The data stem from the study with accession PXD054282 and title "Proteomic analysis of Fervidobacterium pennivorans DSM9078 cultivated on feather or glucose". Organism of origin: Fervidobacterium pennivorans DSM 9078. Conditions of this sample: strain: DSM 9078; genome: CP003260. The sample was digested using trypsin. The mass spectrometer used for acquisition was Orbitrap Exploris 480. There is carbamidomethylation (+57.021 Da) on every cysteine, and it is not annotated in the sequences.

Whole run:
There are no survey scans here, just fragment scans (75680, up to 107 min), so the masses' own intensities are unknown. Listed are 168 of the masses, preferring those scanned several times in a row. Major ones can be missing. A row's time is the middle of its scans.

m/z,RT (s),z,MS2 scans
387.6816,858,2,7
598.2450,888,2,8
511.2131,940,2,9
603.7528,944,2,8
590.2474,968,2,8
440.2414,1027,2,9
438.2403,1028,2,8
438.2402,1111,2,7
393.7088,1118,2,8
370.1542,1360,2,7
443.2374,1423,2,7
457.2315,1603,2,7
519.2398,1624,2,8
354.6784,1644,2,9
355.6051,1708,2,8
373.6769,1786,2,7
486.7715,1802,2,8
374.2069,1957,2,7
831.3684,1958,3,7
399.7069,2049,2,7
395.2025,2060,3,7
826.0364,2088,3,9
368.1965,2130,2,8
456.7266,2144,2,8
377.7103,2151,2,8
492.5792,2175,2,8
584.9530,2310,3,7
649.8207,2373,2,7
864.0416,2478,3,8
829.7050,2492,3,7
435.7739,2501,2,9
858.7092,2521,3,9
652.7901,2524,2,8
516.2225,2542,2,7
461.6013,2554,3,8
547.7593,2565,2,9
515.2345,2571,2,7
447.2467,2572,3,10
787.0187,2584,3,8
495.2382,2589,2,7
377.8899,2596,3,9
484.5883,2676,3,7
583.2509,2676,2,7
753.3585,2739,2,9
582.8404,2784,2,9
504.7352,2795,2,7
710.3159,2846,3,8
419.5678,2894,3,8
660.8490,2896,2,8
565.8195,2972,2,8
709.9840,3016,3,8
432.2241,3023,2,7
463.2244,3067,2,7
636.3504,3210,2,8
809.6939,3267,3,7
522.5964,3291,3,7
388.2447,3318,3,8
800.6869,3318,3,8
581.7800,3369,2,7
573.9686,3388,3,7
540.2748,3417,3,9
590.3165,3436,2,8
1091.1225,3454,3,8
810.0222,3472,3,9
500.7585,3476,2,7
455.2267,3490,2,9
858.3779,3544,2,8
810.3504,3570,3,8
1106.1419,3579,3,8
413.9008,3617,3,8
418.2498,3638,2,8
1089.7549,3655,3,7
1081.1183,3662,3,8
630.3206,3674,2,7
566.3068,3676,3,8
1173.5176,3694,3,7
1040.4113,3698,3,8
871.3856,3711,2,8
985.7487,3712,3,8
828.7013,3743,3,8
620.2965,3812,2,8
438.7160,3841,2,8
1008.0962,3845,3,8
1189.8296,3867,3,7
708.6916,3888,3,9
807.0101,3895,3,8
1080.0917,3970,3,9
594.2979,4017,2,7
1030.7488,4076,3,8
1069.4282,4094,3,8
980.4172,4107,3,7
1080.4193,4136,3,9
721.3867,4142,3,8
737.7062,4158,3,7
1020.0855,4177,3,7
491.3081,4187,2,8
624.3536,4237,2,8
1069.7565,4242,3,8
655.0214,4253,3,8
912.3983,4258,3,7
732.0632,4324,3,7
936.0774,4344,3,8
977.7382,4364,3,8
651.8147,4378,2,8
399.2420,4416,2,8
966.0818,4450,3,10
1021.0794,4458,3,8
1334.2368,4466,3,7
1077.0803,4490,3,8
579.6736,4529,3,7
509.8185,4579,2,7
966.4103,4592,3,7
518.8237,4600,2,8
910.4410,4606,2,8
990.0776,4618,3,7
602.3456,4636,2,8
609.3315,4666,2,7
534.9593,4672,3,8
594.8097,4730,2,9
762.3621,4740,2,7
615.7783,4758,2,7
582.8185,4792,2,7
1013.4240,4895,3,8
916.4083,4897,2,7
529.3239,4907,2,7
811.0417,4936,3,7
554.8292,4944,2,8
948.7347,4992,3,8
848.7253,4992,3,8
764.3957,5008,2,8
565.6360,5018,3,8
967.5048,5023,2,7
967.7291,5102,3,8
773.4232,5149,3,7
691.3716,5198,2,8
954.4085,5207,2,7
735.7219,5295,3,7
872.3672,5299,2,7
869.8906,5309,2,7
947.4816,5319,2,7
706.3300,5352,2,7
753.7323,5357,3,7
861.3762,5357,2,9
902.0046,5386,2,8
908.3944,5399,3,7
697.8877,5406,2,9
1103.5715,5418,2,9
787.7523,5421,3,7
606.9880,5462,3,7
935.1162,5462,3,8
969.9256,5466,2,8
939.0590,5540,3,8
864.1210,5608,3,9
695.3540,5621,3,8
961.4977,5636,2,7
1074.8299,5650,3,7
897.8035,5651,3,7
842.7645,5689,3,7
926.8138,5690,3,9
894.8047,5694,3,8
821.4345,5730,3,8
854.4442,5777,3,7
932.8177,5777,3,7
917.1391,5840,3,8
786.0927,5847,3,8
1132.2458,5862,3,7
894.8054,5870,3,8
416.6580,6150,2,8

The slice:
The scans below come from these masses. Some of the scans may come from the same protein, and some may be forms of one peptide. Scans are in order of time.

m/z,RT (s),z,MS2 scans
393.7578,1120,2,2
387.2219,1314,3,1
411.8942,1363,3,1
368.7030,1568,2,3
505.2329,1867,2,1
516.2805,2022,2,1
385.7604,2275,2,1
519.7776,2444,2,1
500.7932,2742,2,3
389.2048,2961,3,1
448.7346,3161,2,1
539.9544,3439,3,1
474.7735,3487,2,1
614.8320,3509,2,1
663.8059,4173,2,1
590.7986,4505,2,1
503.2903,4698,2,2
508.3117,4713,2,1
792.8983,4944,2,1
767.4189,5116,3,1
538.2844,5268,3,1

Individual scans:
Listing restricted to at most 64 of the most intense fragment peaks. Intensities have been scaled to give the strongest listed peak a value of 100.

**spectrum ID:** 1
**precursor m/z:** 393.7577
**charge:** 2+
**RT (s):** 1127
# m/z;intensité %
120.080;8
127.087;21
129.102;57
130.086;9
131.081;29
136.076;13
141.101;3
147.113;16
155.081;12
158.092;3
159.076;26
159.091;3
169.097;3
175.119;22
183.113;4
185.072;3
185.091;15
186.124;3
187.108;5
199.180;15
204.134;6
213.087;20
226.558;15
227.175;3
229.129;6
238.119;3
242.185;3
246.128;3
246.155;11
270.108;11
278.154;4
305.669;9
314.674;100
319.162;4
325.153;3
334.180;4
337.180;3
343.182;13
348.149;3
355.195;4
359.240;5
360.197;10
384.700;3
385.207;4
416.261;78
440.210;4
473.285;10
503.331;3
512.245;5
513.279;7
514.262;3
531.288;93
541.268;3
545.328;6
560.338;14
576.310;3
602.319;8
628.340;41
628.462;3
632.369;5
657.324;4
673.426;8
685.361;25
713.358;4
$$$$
Interpretation: LILKDGK (tentative, 50%) or LLIKDGK (doubtful, 15%)
Mass alone cannot separate the I and L versions.
Protein: cysteine-S-conjugate beta-lyase (Ferpe_0257, H9UA60), if the peptide is right
Fragment assignments, assuming the first:
147.113  y1
204.134  y2
319.162  y3
560.338  y5
673.426  y6
227.175  b2
129.102  y1-H2O
130.086  y1-NH3
186.124  y2-H2O
187.108  y2-NH3
199.180  a2
Probably mixed in: TGPDGIAR, charge 2, m/z 393.71; its peaks: b2 159.076, y1 175.119, y2 246.155, y3 359.240, y4 416.261, y5 531.288, y6 628.340, y7 685.361

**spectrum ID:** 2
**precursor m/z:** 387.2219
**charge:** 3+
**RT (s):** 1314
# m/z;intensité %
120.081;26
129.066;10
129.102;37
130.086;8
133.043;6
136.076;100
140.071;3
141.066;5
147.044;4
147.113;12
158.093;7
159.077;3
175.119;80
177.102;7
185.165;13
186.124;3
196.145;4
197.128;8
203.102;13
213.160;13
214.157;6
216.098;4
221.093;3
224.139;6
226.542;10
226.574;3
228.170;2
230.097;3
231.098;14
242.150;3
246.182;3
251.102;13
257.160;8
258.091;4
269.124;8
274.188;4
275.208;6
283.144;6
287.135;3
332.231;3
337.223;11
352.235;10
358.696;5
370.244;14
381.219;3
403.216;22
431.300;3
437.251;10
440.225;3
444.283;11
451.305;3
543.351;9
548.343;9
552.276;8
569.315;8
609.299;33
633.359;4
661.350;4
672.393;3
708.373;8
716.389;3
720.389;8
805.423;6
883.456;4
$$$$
Interpretation: QIIPCSSVKK (confident, 99%)
Protein: Probable GTP-binding protein EngB (engB, H9UA13)
Fragment assignments:
147.113  y1
275.208  y2
548.343  y5
708.373  y6
805.423  y7
403.216  y7++
242.150  b2
129.102  y1-H2O
130.086  y1-NH3
444.283  y4-NH3
224.139  b2-H2O
337.223  b3-H2O
214.157  a2
381.219  precursor-H2O+++
133.043  imm C(cam)

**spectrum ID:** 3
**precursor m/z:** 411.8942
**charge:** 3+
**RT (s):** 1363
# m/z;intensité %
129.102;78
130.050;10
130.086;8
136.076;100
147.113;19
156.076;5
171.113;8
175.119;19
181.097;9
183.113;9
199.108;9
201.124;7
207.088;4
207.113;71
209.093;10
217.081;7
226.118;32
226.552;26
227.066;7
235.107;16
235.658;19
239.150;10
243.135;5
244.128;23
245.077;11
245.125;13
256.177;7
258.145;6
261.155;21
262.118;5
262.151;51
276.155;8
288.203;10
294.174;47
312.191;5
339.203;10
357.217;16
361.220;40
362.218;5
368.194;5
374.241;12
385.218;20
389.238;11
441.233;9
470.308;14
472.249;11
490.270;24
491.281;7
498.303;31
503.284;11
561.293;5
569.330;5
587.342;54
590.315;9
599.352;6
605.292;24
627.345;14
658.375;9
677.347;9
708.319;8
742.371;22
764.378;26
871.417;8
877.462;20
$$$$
Interpretation: IDKLSSSELNK (confident, 99%)
Protein: Probable GTP-binding protein EngB (engB, H9UA13)
Fragment assignments:
147.113  y1
261.155  y2
374.241  y3
503.284  y4
590.315  y5
677.347  y6
764.378  y7
877.462  y8
357.217  b3
129.102  y1-H2O
130.086  y1-NH3
244.128  y2-NH3
339.203  b3-H2O
201.124  a2
Probably mixed in: VRELEDEVSR, charge 3, m/z 411.21; its peaks: y1 175.119, b2 256.177, y2 262.151, y3 361.220, b3 385.218, b4 498.303, y5 605.292, b5 627.345, b6 742.371, b7 871.417

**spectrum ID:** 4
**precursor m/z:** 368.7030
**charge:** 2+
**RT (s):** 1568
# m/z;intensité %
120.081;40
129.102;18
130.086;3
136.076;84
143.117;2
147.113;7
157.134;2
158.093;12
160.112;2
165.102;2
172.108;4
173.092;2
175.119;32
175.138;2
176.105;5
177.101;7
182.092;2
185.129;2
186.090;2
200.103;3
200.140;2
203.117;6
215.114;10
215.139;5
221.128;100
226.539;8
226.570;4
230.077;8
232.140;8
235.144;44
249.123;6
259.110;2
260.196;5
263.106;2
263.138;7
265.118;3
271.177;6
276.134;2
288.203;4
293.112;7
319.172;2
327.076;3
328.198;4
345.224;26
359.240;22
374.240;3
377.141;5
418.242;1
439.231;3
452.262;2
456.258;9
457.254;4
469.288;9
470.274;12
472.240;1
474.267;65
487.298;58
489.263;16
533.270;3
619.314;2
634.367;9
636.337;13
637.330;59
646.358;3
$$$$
Interpretation: no confident match

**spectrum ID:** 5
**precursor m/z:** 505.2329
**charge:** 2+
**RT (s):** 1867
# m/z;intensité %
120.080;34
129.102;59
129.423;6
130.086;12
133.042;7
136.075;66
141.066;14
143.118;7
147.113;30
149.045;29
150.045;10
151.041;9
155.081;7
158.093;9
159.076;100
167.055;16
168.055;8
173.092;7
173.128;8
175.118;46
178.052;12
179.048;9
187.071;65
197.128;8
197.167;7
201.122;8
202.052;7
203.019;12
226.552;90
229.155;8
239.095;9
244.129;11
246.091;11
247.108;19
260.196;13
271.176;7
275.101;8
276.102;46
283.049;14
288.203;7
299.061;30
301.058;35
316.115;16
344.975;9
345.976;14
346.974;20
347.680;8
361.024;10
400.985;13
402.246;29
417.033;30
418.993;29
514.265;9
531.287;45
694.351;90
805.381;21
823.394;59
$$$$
Interpretation: DAEYENLR (confident, 99%)
Protein: Alkaline phosphatase (Ferpe_2003, H9UEV8)
Fragment assignments:
175.118  y1
288.203  y2
402.246  y3
531.287  y4
694.351  y5
347.680  y5++
823.394  y6
187.071  b2
316.115  b3
158.093  y1-NH3
271.176  y2-NH3
514.265  y4-NH3
805.381  y6-H2O
159.076  a2
136.075  imm Y

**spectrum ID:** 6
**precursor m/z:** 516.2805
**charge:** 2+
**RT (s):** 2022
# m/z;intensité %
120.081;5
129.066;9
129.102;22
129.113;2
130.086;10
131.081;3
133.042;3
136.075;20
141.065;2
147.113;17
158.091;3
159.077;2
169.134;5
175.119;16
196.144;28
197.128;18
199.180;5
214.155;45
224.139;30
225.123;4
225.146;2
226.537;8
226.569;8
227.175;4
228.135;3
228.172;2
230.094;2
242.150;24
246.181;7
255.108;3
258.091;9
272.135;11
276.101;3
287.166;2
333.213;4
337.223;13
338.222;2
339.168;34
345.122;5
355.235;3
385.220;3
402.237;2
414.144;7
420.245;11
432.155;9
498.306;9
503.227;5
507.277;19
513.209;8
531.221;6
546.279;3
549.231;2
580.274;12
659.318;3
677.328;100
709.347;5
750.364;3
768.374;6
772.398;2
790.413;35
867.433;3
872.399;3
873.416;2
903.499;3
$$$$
Against scan 2, this peptide measures about 128.10 Da lighter. The peaks in common include that scan's b2 and y1. Moved by the same mass, divided by the ion's charge: scan 2's y5 to 420.245 (y4 here), y6 to 580.274 (y5 here), y7 to 677.328 (y6 here), y7++ to 339.168 (y6++ here).
Interpretation: QIIPCSSVK (confident, 99%)
Protein: Probable GTP-binding protein EngB (engB, H9UA13)
Fragment assignments:
147.113  y1
246.181  y2
333.213  y3
420.245  y4
580.274  y5
677.328  y6
339.168  y6++
790.413  y7
903.499  y8
242.150  b2
355.235  b3
129.102  y1-H2O
130.086  y1-NH3
228.172  y2-H2O
402.237  y4-H2O
659.318  y6-H2O
772.398  y7-H2O
224.139  b2-H2O
225.123  b2-NH3
337.223  b3-H2O
768.374  b7-H2O
867.433  b8-H2O
214.155  a2
507.277  precursor-H2O++
199.180  internal-II-CO
227.175  internal-II
230.094  internal-PC-CO
258.091  internal-PC
345.122  internal-PCS
432.155  internal-PCSS
531.221  internal-PCSSV
133.042  imm C(cam)

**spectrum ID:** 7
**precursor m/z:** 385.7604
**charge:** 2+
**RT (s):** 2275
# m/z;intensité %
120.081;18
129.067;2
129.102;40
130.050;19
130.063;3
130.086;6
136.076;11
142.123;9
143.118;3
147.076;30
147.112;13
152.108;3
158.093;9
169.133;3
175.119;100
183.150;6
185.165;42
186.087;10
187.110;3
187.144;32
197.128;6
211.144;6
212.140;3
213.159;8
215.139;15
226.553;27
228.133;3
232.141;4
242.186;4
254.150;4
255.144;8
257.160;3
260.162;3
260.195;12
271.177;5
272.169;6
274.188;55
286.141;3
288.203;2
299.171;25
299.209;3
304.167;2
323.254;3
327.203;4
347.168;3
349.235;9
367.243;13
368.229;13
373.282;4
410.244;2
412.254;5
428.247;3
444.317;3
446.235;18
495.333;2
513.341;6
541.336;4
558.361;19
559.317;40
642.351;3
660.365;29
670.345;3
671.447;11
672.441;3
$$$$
Interpretation: VINAIIK (confident, 99%)
Protein: cysteine-S-conjugate beta-lyase (Ferpe_0257, H9UA60)
Fragment assignments:
147.112  y1
260.195  y2
373.282  y3
444.317  y4
558.361  y5
671.447  y6
213.159  b2
327.203  b3
129.102  y1-H2O
130.086  y1-NH3
242.186  y2-H2O
541.336  y5-NH3
185.165  a2
299.209  a3

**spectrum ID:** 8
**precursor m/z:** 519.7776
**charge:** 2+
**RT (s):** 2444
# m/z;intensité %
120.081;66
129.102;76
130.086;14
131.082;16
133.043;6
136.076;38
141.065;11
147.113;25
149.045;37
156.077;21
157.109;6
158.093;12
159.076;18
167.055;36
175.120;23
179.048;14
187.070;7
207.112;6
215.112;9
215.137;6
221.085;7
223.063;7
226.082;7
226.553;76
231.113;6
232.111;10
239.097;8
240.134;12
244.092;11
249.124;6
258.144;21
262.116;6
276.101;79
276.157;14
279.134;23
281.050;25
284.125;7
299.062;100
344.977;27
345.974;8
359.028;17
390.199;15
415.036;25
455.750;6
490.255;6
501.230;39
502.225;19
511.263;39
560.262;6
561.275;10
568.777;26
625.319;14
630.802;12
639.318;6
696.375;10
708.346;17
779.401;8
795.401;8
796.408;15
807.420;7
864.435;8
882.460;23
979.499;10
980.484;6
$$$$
Interpretation: RGEFAFVGR (fairly confident, 85%)
Protein: Probable GTP-binding protein EngB (engB, H9UA13)
Fragment assignments:
175.120  y1
696.375  y6
882.460  y8
561.275  b5
708.346  b6
807.420  b7
864.435  b8
157.109  y1-H2O
158.093  y1-NH3
215.112  y2-NH3
511.263  precursor-NH3++
120.081  imm F

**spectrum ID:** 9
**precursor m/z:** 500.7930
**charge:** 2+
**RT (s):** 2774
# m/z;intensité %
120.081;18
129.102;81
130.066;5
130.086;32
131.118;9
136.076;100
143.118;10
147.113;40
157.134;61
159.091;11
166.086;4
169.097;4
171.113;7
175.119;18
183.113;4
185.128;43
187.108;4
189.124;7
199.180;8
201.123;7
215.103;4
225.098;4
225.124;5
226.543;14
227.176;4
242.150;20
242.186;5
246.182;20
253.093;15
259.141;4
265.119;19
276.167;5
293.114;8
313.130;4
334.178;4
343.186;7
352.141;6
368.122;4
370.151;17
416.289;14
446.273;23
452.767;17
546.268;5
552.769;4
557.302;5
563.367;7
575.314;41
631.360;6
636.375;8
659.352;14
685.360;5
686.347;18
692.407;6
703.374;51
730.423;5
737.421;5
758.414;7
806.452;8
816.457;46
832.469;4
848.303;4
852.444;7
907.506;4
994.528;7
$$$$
Interpretation: ALLQEGLTR (confident, 99%)
Protein: cysteine-S-conjugate beta-lyase (Ferpe_0257, H9UA60)
Fragment assignments:
175.119  y1
276.167  y2
446.273  y4
575.314  y5
703.374  y6
816.457  y7
185.128  b2
259.141  y2-NH3
557.302  y5-H2O
685.360  y6-H2O
686.347  y6-NH3
343.186  y6-H2O++
157.134  a2

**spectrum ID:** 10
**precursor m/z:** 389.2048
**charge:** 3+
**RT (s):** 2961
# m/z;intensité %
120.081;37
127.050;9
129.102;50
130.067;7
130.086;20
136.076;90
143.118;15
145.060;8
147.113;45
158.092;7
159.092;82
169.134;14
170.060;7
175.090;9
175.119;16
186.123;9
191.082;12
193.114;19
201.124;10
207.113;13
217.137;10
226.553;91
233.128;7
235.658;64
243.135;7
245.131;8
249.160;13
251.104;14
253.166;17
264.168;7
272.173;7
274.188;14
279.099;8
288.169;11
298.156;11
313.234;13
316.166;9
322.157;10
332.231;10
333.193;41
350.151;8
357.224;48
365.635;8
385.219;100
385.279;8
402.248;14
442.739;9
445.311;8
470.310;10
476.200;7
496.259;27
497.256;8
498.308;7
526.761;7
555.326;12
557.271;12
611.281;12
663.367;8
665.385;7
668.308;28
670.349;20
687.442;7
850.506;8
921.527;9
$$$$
Interpretation: IRDIGDYWK (confident, 99%)
Protein: cysteine-S-conjugate beta-lyase (Ferpe_0257, H9UA60)
Fragment assignments:
147.113  y1
333.193  y2
496.259  y3
611.281  y4
668.308  y5
526.761  y8++
385.219  b3
193.114  b3++
498.308  b4
555.326  b5
670.349  b6
129.102  y1-H2O
130.086  y1-NH3
316.166  y2-NH3
253.166  b2-NH3
357.224  a3
470.310  a4
251.104  internal-DY-CO
279.099  internal-DY
322.157  internal-YW-CO
350.151  internal-YW
136.076  imm Y
159.092  imm W

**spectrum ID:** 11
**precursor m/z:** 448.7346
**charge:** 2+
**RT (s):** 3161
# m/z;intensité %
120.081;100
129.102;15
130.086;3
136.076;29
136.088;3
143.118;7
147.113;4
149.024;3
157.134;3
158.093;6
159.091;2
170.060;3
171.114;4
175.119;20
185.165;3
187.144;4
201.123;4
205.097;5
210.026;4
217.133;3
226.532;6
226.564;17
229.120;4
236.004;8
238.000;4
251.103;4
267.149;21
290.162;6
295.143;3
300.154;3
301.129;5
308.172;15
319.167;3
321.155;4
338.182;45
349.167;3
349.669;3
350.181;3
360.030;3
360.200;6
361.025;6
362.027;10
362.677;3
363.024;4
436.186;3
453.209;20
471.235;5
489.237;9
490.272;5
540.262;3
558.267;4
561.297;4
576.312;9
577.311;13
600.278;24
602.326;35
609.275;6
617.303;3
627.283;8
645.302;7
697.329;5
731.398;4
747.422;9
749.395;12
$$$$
Interpretation: FFLENAR (fairly confident, 95%)
Protein: cysteine-S-conjugate beta-lyase (Ferpe_0257, H9UA60)
Fragment assignments:
175.119  y1
360.200  y3
489.237  y4
602.326  y5
749.395  y6
295.143  b2
158.093  y1-NH3
471.235  y4-H2O
267.149  a2
120.081  imm F

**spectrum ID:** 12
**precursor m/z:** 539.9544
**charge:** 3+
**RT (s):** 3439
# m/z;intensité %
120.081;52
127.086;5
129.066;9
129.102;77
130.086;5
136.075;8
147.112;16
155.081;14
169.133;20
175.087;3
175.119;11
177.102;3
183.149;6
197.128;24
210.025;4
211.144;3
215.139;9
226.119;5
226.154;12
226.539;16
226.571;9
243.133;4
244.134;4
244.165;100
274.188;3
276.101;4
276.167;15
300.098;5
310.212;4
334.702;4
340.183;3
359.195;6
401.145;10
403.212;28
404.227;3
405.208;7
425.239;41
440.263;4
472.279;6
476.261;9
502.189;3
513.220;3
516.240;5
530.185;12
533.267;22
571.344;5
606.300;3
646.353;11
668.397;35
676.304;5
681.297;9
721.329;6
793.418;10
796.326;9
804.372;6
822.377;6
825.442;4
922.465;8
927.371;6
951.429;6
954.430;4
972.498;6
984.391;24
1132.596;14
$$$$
Interpretation: IEDKPIEFIQETR (confident, 99%)
Protein: Glycosylase (Ferpe_1840, H9UEE8)
Fragment assignments:
175.119  y1
276.167  y2
405.208  y3
533.267  y4
646.353  y5
793.418  y6
922.465  y7
1132.596  y9
243.133  b2
825.442  b7
972.498  b8
516.240  y4-NH3
340.183  b6-NH3++
215.139  a2
120.081  imm F

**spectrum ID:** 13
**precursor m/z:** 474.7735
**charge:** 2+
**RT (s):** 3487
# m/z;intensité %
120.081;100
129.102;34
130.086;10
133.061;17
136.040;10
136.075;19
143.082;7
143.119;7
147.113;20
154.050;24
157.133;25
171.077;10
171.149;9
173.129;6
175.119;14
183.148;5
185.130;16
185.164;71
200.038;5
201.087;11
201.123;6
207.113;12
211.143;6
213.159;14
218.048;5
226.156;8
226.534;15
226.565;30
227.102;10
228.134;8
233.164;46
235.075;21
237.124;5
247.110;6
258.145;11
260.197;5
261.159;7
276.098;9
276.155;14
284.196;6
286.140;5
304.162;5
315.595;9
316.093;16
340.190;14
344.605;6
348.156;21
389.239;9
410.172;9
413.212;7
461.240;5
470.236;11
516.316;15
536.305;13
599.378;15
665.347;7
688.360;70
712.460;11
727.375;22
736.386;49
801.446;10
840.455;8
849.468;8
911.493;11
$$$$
Interpretation: VIAEFLEK (confident, 99%)
Protein: ATPase (AAA+ superfamily) (Ferpe_1525, H9UDK0)
Fragment assignments:
147.113  y1
276.155  y2
389.239  y3
536.305  y4
665.347  y5
736.386  y6
849.468  y7
213.159  b2
284.196  b3
129.102  y1-H2O
130.086  y1-NH3
258.145  y2-H2O
185.164  a2
348.156  internal-AEF
461.240  internal-IAEF
120.081  imm F

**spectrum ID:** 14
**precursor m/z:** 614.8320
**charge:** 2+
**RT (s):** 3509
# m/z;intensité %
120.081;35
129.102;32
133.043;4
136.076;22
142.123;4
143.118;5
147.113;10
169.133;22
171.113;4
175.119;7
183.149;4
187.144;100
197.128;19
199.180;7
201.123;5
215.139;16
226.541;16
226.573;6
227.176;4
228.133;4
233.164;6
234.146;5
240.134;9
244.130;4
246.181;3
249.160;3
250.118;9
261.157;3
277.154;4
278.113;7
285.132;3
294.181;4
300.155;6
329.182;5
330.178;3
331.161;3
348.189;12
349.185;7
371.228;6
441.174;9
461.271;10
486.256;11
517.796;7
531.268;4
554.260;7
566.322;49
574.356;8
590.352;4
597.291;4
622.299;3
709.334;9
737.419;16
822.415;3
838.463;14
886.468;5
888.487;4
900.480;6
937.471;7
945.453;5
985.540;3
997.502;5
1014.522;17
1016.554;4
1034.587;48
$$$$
Interpretation: TINYYLINSK (confident, 99%)
Protein: Probable GTP-binding protein EngB (engB, H9UA13)
Fragment assignments:
147.113  y1
234.146  y2
348.189  y3
461.271  y4
574.356  y5
737.419  y6
900.480  y7
1014.522  y8
215.139  b2
329.182  b3
129.102  y1-H2O
330.178  y3-H2O
331.161  y3-NH3
997.502  y8-NH3
197.128  b2-H2O
187.144  a2
441.174  internal-NYY
554.260  internal-INYY
136.076  imm Y

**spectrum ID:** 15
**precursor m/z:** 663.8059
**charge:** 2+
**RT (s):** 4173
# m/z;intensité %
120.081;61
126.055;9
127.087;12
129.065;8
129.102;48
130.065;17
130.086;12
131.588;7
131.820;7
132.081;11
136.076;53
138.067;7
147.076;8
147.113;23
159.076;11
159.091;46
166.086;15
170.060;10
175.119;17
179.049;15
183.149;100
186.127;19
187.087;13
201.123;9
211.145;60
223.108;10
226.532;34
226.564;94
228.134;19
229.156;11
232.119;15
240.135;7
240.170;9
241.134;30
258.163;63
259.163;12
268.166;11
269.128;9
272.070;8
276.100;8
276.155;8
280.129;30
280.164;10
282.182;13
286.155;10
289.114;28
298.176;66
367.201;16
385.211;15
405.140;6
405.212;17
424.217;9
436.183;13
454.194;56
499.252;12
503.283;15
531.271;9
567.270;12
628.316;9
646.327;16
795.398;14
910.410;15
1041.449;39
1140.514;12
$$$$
Interpretation: WVMDYENLEK (confident, 99%)
Protein: cysteine-S-conjugate beta-lyase (Ferpe_0257, H9UA60)
Fragment assignments:
147.113  y1
276.155  y2
503.283  y4
795.398  y6
910.410  y7
1041.449  y8
1140.514  y9
286.155  b2
129.102  y1-H2O
130.086  y1-NH3
258.163  a2
136.076  imm Y
159.091  imm W

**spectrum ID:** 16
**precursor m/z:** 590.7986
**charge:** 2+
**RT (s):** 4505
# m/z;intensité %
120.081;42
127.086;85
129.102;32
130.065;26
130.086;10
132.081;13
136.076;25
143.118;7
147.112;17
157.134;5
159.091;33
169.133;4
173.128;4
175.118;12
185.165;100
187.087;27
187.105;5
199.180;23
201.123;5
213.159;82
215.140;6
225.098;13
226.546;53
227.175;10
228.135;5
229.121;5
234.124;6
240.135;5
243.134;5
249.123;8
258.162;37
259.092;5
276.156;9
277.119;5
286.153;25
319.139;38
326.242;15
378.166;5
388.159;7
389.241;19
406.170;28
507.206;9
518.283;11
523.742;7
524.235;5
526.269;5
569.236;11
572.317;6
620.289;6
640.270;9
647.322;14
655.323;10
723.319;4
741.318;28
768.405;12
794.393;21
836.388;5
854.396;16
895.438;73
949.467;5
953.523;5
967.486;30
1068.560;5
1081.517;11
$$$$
Interpretation: VWTFEELEK (confident, 99%)
Protein: cysteine-S-conjugate beta-lyase (Ferpe_0257, H9UA60)
Fragment assignments:
147.112  y1
276.156  y2
389.241  y3
518.283  y4
647.322  y5
794.393  y6
895.438  y7
1081.517  y8
286.153  b2
129.102  y1-H2O
130.086  y1-NH3
258.162  a2
378.166  internal-TFE
507.206  internal-TFEE
120.081  imm F
159.091  imm W

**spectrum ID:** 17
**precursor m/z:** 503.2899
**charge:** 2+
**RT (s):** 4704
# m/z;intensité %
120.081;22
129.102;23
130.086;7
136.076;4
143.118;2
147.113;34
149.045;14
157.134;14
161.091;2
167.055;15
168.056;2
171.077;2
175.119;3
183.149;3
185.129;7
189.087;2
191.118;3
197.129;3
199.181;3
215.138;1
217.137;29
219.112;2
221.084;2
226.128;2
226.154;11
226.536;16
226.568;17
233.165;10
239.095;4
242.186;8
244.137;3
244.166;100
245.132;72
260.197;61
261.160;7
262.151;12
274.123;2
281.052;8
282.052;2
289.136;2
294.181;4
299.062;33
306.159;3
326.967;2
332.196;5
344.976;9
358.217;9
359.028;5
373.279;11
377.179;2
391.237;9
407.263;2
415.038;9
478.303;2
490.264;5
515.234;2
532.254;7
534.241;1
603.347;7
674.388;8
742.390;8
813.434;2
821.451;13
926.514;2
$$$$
Interpretation: ALFALIDSR (fairly confident, 90%)
Protein: Probable GTP-binding protein EngB (engB, H9UA13)
Fragment assignments:
175.119  y1
262.151  y2
377.179  y3
490.264  y4
603.347  y5
674.388  y6
821.451  y7
185.129  b2
332.196  b3
244.137  y2-H2O
157.134  a2
120.081  imm F

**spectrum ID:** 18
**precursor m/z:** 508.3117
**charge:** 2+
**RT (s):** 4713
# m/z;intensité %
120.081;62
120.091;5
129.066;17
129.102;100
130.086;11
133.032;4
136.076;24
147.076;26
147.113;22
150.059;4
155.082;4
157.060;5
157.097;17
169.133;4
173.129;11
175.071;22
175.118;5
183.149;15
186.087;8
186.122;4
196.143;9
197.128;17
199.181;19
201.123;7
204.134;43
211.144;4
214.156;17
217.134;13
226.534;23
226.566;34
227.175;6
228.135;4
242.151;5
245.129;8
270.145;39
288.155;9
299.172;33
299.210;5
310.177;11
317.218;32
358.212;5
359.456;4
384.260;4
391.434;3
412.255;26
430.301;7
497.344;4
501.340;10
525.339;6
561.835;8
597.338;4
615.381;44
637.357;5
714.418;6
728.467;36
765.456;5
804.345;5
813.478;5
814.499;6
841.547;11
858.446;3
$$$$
Interpretation: SSLLNAIIGK (leaning, 75%) or SSLLNALIGK (doubtful, 25%)
Mass alone cannot separate the I and L versions.
Protein: Probable GTP-binding protein EngB (engB, H9UA13)
Fragment assignments, assuming the first:
147.113  y1
204.134  y2
317.218  y3
430.301  y4
501.340  y5
615.381  y6
728.467  y7
841.547  y8
175.071  b2
288.155  b3
129.102  y1-H2O
130.086  y1-NH3
186.122  y2-H2O
157.060  b2-H2O
270.145  b3-H2O
147.076  a2
299.172  internal-LNA
412.255  internal-LLNA

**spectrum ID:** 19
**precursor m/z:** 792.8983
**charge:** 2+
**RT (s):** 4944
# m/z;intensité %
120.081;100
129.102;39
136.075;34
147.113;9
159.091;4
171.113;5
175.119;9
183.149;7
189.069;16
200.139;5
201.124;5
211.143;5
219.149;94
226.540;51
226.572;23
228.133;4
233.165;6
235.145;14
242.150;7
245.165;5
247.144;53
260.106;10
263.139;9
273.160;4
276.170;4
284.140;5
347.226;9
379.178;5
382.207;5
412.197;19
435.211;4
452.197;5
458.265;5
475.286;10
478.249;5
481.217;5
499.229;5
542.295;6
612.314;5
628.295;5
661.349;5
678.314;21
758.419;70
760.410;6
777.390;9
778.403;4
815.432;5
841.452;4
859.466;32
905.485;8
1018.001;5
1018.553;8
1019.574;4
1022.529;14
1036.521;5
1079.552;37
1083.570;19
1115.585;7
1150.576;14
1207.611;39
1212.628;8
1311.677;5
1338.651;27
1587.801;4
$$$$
Interpretation: FVMGAGYTPWQSLK (confident, 99%)
Protein: Glycosylase (Ferpe_1840, H9UEE8)
Fragment assignments:
147.113  y1
347.226  y3
475.286  y4
758.419  y6
859.466  y7
1022.529  y8
1079.552  y9
1207.611  y11
1338.651  y12
247.144  b2
129.102  y1-H2O
458.265  y4-NH3
841.452  y7-H2O
219.149  a2
189.069  internal-MG
201.124  internal-SL
260.106  internal-MGA
284.140  internal-PW
412.197  internal-PWQ
499.229  internal-PWQS
612.314  internal-PWQSL
120.081  imm F
136.075  imm Y
159.091  imm W

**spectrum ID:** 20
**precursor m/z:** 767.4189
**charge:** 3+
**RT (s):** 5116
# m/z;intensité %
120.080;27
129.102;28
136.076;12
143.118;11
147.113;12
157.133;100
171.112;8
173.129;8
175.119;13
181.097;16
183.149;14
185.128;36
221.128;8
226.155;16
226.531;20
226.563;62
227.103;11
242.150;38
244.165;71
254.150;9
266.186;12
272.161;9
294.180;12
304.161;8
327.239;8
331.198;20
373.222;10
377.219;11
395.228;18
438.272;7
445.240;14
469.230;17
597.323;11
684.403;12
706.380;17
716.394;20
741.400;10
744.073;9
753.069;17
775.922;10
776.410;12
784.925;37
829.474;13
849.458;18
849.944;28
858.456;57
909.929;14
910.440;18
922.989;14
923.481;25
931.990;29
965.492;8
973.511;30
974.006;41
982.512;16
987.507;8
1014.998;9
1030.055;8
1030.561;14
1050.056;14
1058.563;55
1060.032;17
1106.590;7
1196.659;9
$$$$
Interpretation: none found

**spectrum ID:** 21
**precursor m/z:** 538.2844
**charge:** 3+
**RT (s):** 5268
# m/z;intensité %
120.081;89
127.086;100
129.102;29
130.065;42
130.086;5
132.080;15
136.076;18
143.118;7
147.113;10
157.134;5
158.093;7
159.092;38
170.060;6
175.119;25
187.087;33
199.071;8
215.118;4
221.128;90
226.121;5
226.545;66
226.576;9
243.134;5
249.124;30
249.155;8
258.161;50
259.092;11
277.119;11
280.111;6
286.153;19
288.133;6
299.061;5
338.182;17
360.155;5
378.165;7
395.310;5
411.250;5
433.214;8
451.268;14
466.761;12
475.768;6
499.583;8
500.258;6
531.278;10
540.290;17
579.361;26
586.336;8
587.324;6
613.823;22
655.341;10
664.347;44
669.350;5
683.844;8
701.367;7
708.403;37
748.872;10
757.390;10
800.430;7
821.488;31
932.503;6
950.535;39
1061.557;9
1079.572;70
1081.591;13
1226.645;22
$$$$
Compared with scan 16, this peptide measures about 432.25 Da heavier. Shared peaks include scan 16's b2. Shifted by that mass: that scan's y1 to 579.361 (y4 here), y2 to 708.403 (y5 here), y3 to 821.488 (y6 here), y4 to 950.535 (y7 here), y5 to 1079.572 (y8 here).
Interpretation: VWTFEELEKLYR (confident, 99%)
Protein: cysteine-S-conjugate beta-lyase (Ferpe_0257, H9UA60)
Fragment assignments:
175.119  y1
338.182  y2
451.268  y3
579.361  y4
708.403  y5
821.488  y6
411.250  y6++
950.535  y7
475.768  y7++
1079.572  y8
540.290  y8++
1226.645  y9
613.823  y9++
664.347  y10++
757.390  y11++
286.153  b2
158.093  y1-NH3
466.761  y7-H2O++
1061.557  y8-H2O
655.341  y10-H2O++
748.872  y11-NH3++
258.161  a2
221.128  internal-TF-CO
243.134  internal-EL
249.124  internal-TF
259.092  internal-EE
277.119  internal-FE
288.133  internal-WT
360.155  internal-TFE-H2O
378.165  internal-TFE
120.081  imm F
136.076  imm Y
159.092  imm W

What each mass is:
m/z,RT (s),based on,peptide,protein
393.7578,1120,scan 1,LILKDGK (uncertain),"cysteine-S-conjugate beta-lyase (H9UA60), if the peptide is right"
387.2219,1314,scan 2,QIIPCSSVKK,engB
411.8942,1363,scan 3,IDKLSSSELNK,engB
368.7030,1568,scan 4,unassigned,-
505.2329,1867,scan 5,DAEYENLR,Alkaline phosphatase (H9UEV8)
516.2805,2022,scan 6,QIIPCSSVK,engB
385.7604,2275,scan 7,VINAIIK,cysteine-S-conjugate beta-lyase (H9UA60)
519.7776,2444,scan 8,RGEFAFVGR,engB
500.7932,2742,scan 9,ALLQEGLTR,cysteine-S-conjugate beta-lyase (H9UA60)
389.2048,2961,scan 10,IRDIGDYWK,cysteine-S-conjugate beta-lyase (H9UA60)
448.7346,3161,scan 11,FFLENAR,cysteine-S-conjugate beta-lyase (H9UA60)
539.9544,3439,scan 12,IEDKPIEFIQETR,Glycosylase (H9UEE8)
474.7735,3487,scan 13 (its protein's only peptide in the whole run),VIAEFLEK,ATPase (AAA+ superfamily) (H9UDK0) (rests on one peptide)
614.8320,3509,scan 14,TINYYLINSK,engB
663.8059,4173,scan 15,WVMDYENLEK,cysteine-S-conjugate beta-lyase (H9UA60)
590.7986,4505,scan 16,VWTFEELEK,cysteine-S-conjugate beta-lyase (H9UA60)
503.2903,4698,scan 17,ALFALIDSR,engB
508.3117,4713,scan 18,SSLLNAIIGK (I or L uncertain),engB
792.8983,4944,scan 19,FVMGAGYTPWQSLK,Glycosylase (H9UEE8)
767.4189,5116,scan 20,unassigned,-
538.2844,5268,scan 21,VWTFEELEKLYR,cysteine-S-conjugate beta-lyase (H9UA60)

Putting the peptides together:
- Scans 2, 3, 6, 8, 14, 17 and 18: 7 peptides of Probable GTP-binding protein EngB (engB, H9UA13). These scans cover residues 27-35, 41-50, 64-73, 112-120, 148-158 and 174-183 of its 200 residues.
- Scans 7, 9, 10, 11, 15, 16 and 21: 7 peptides of cysteine-S-conjugate beta-lyase (Ferpe_0257, H9UA60). These scans cover residues 51-57, 151-160, 181-192, 340-346, 370-378 and 446-454 of its 529 residues. Scan 1 may belong here too.
- Scans 12 and 19: 2 peptides of Glycosylase (Ferpe_1840, H9UEE8). These scans cover residues 84-96 and 198-211 of its 324 residues.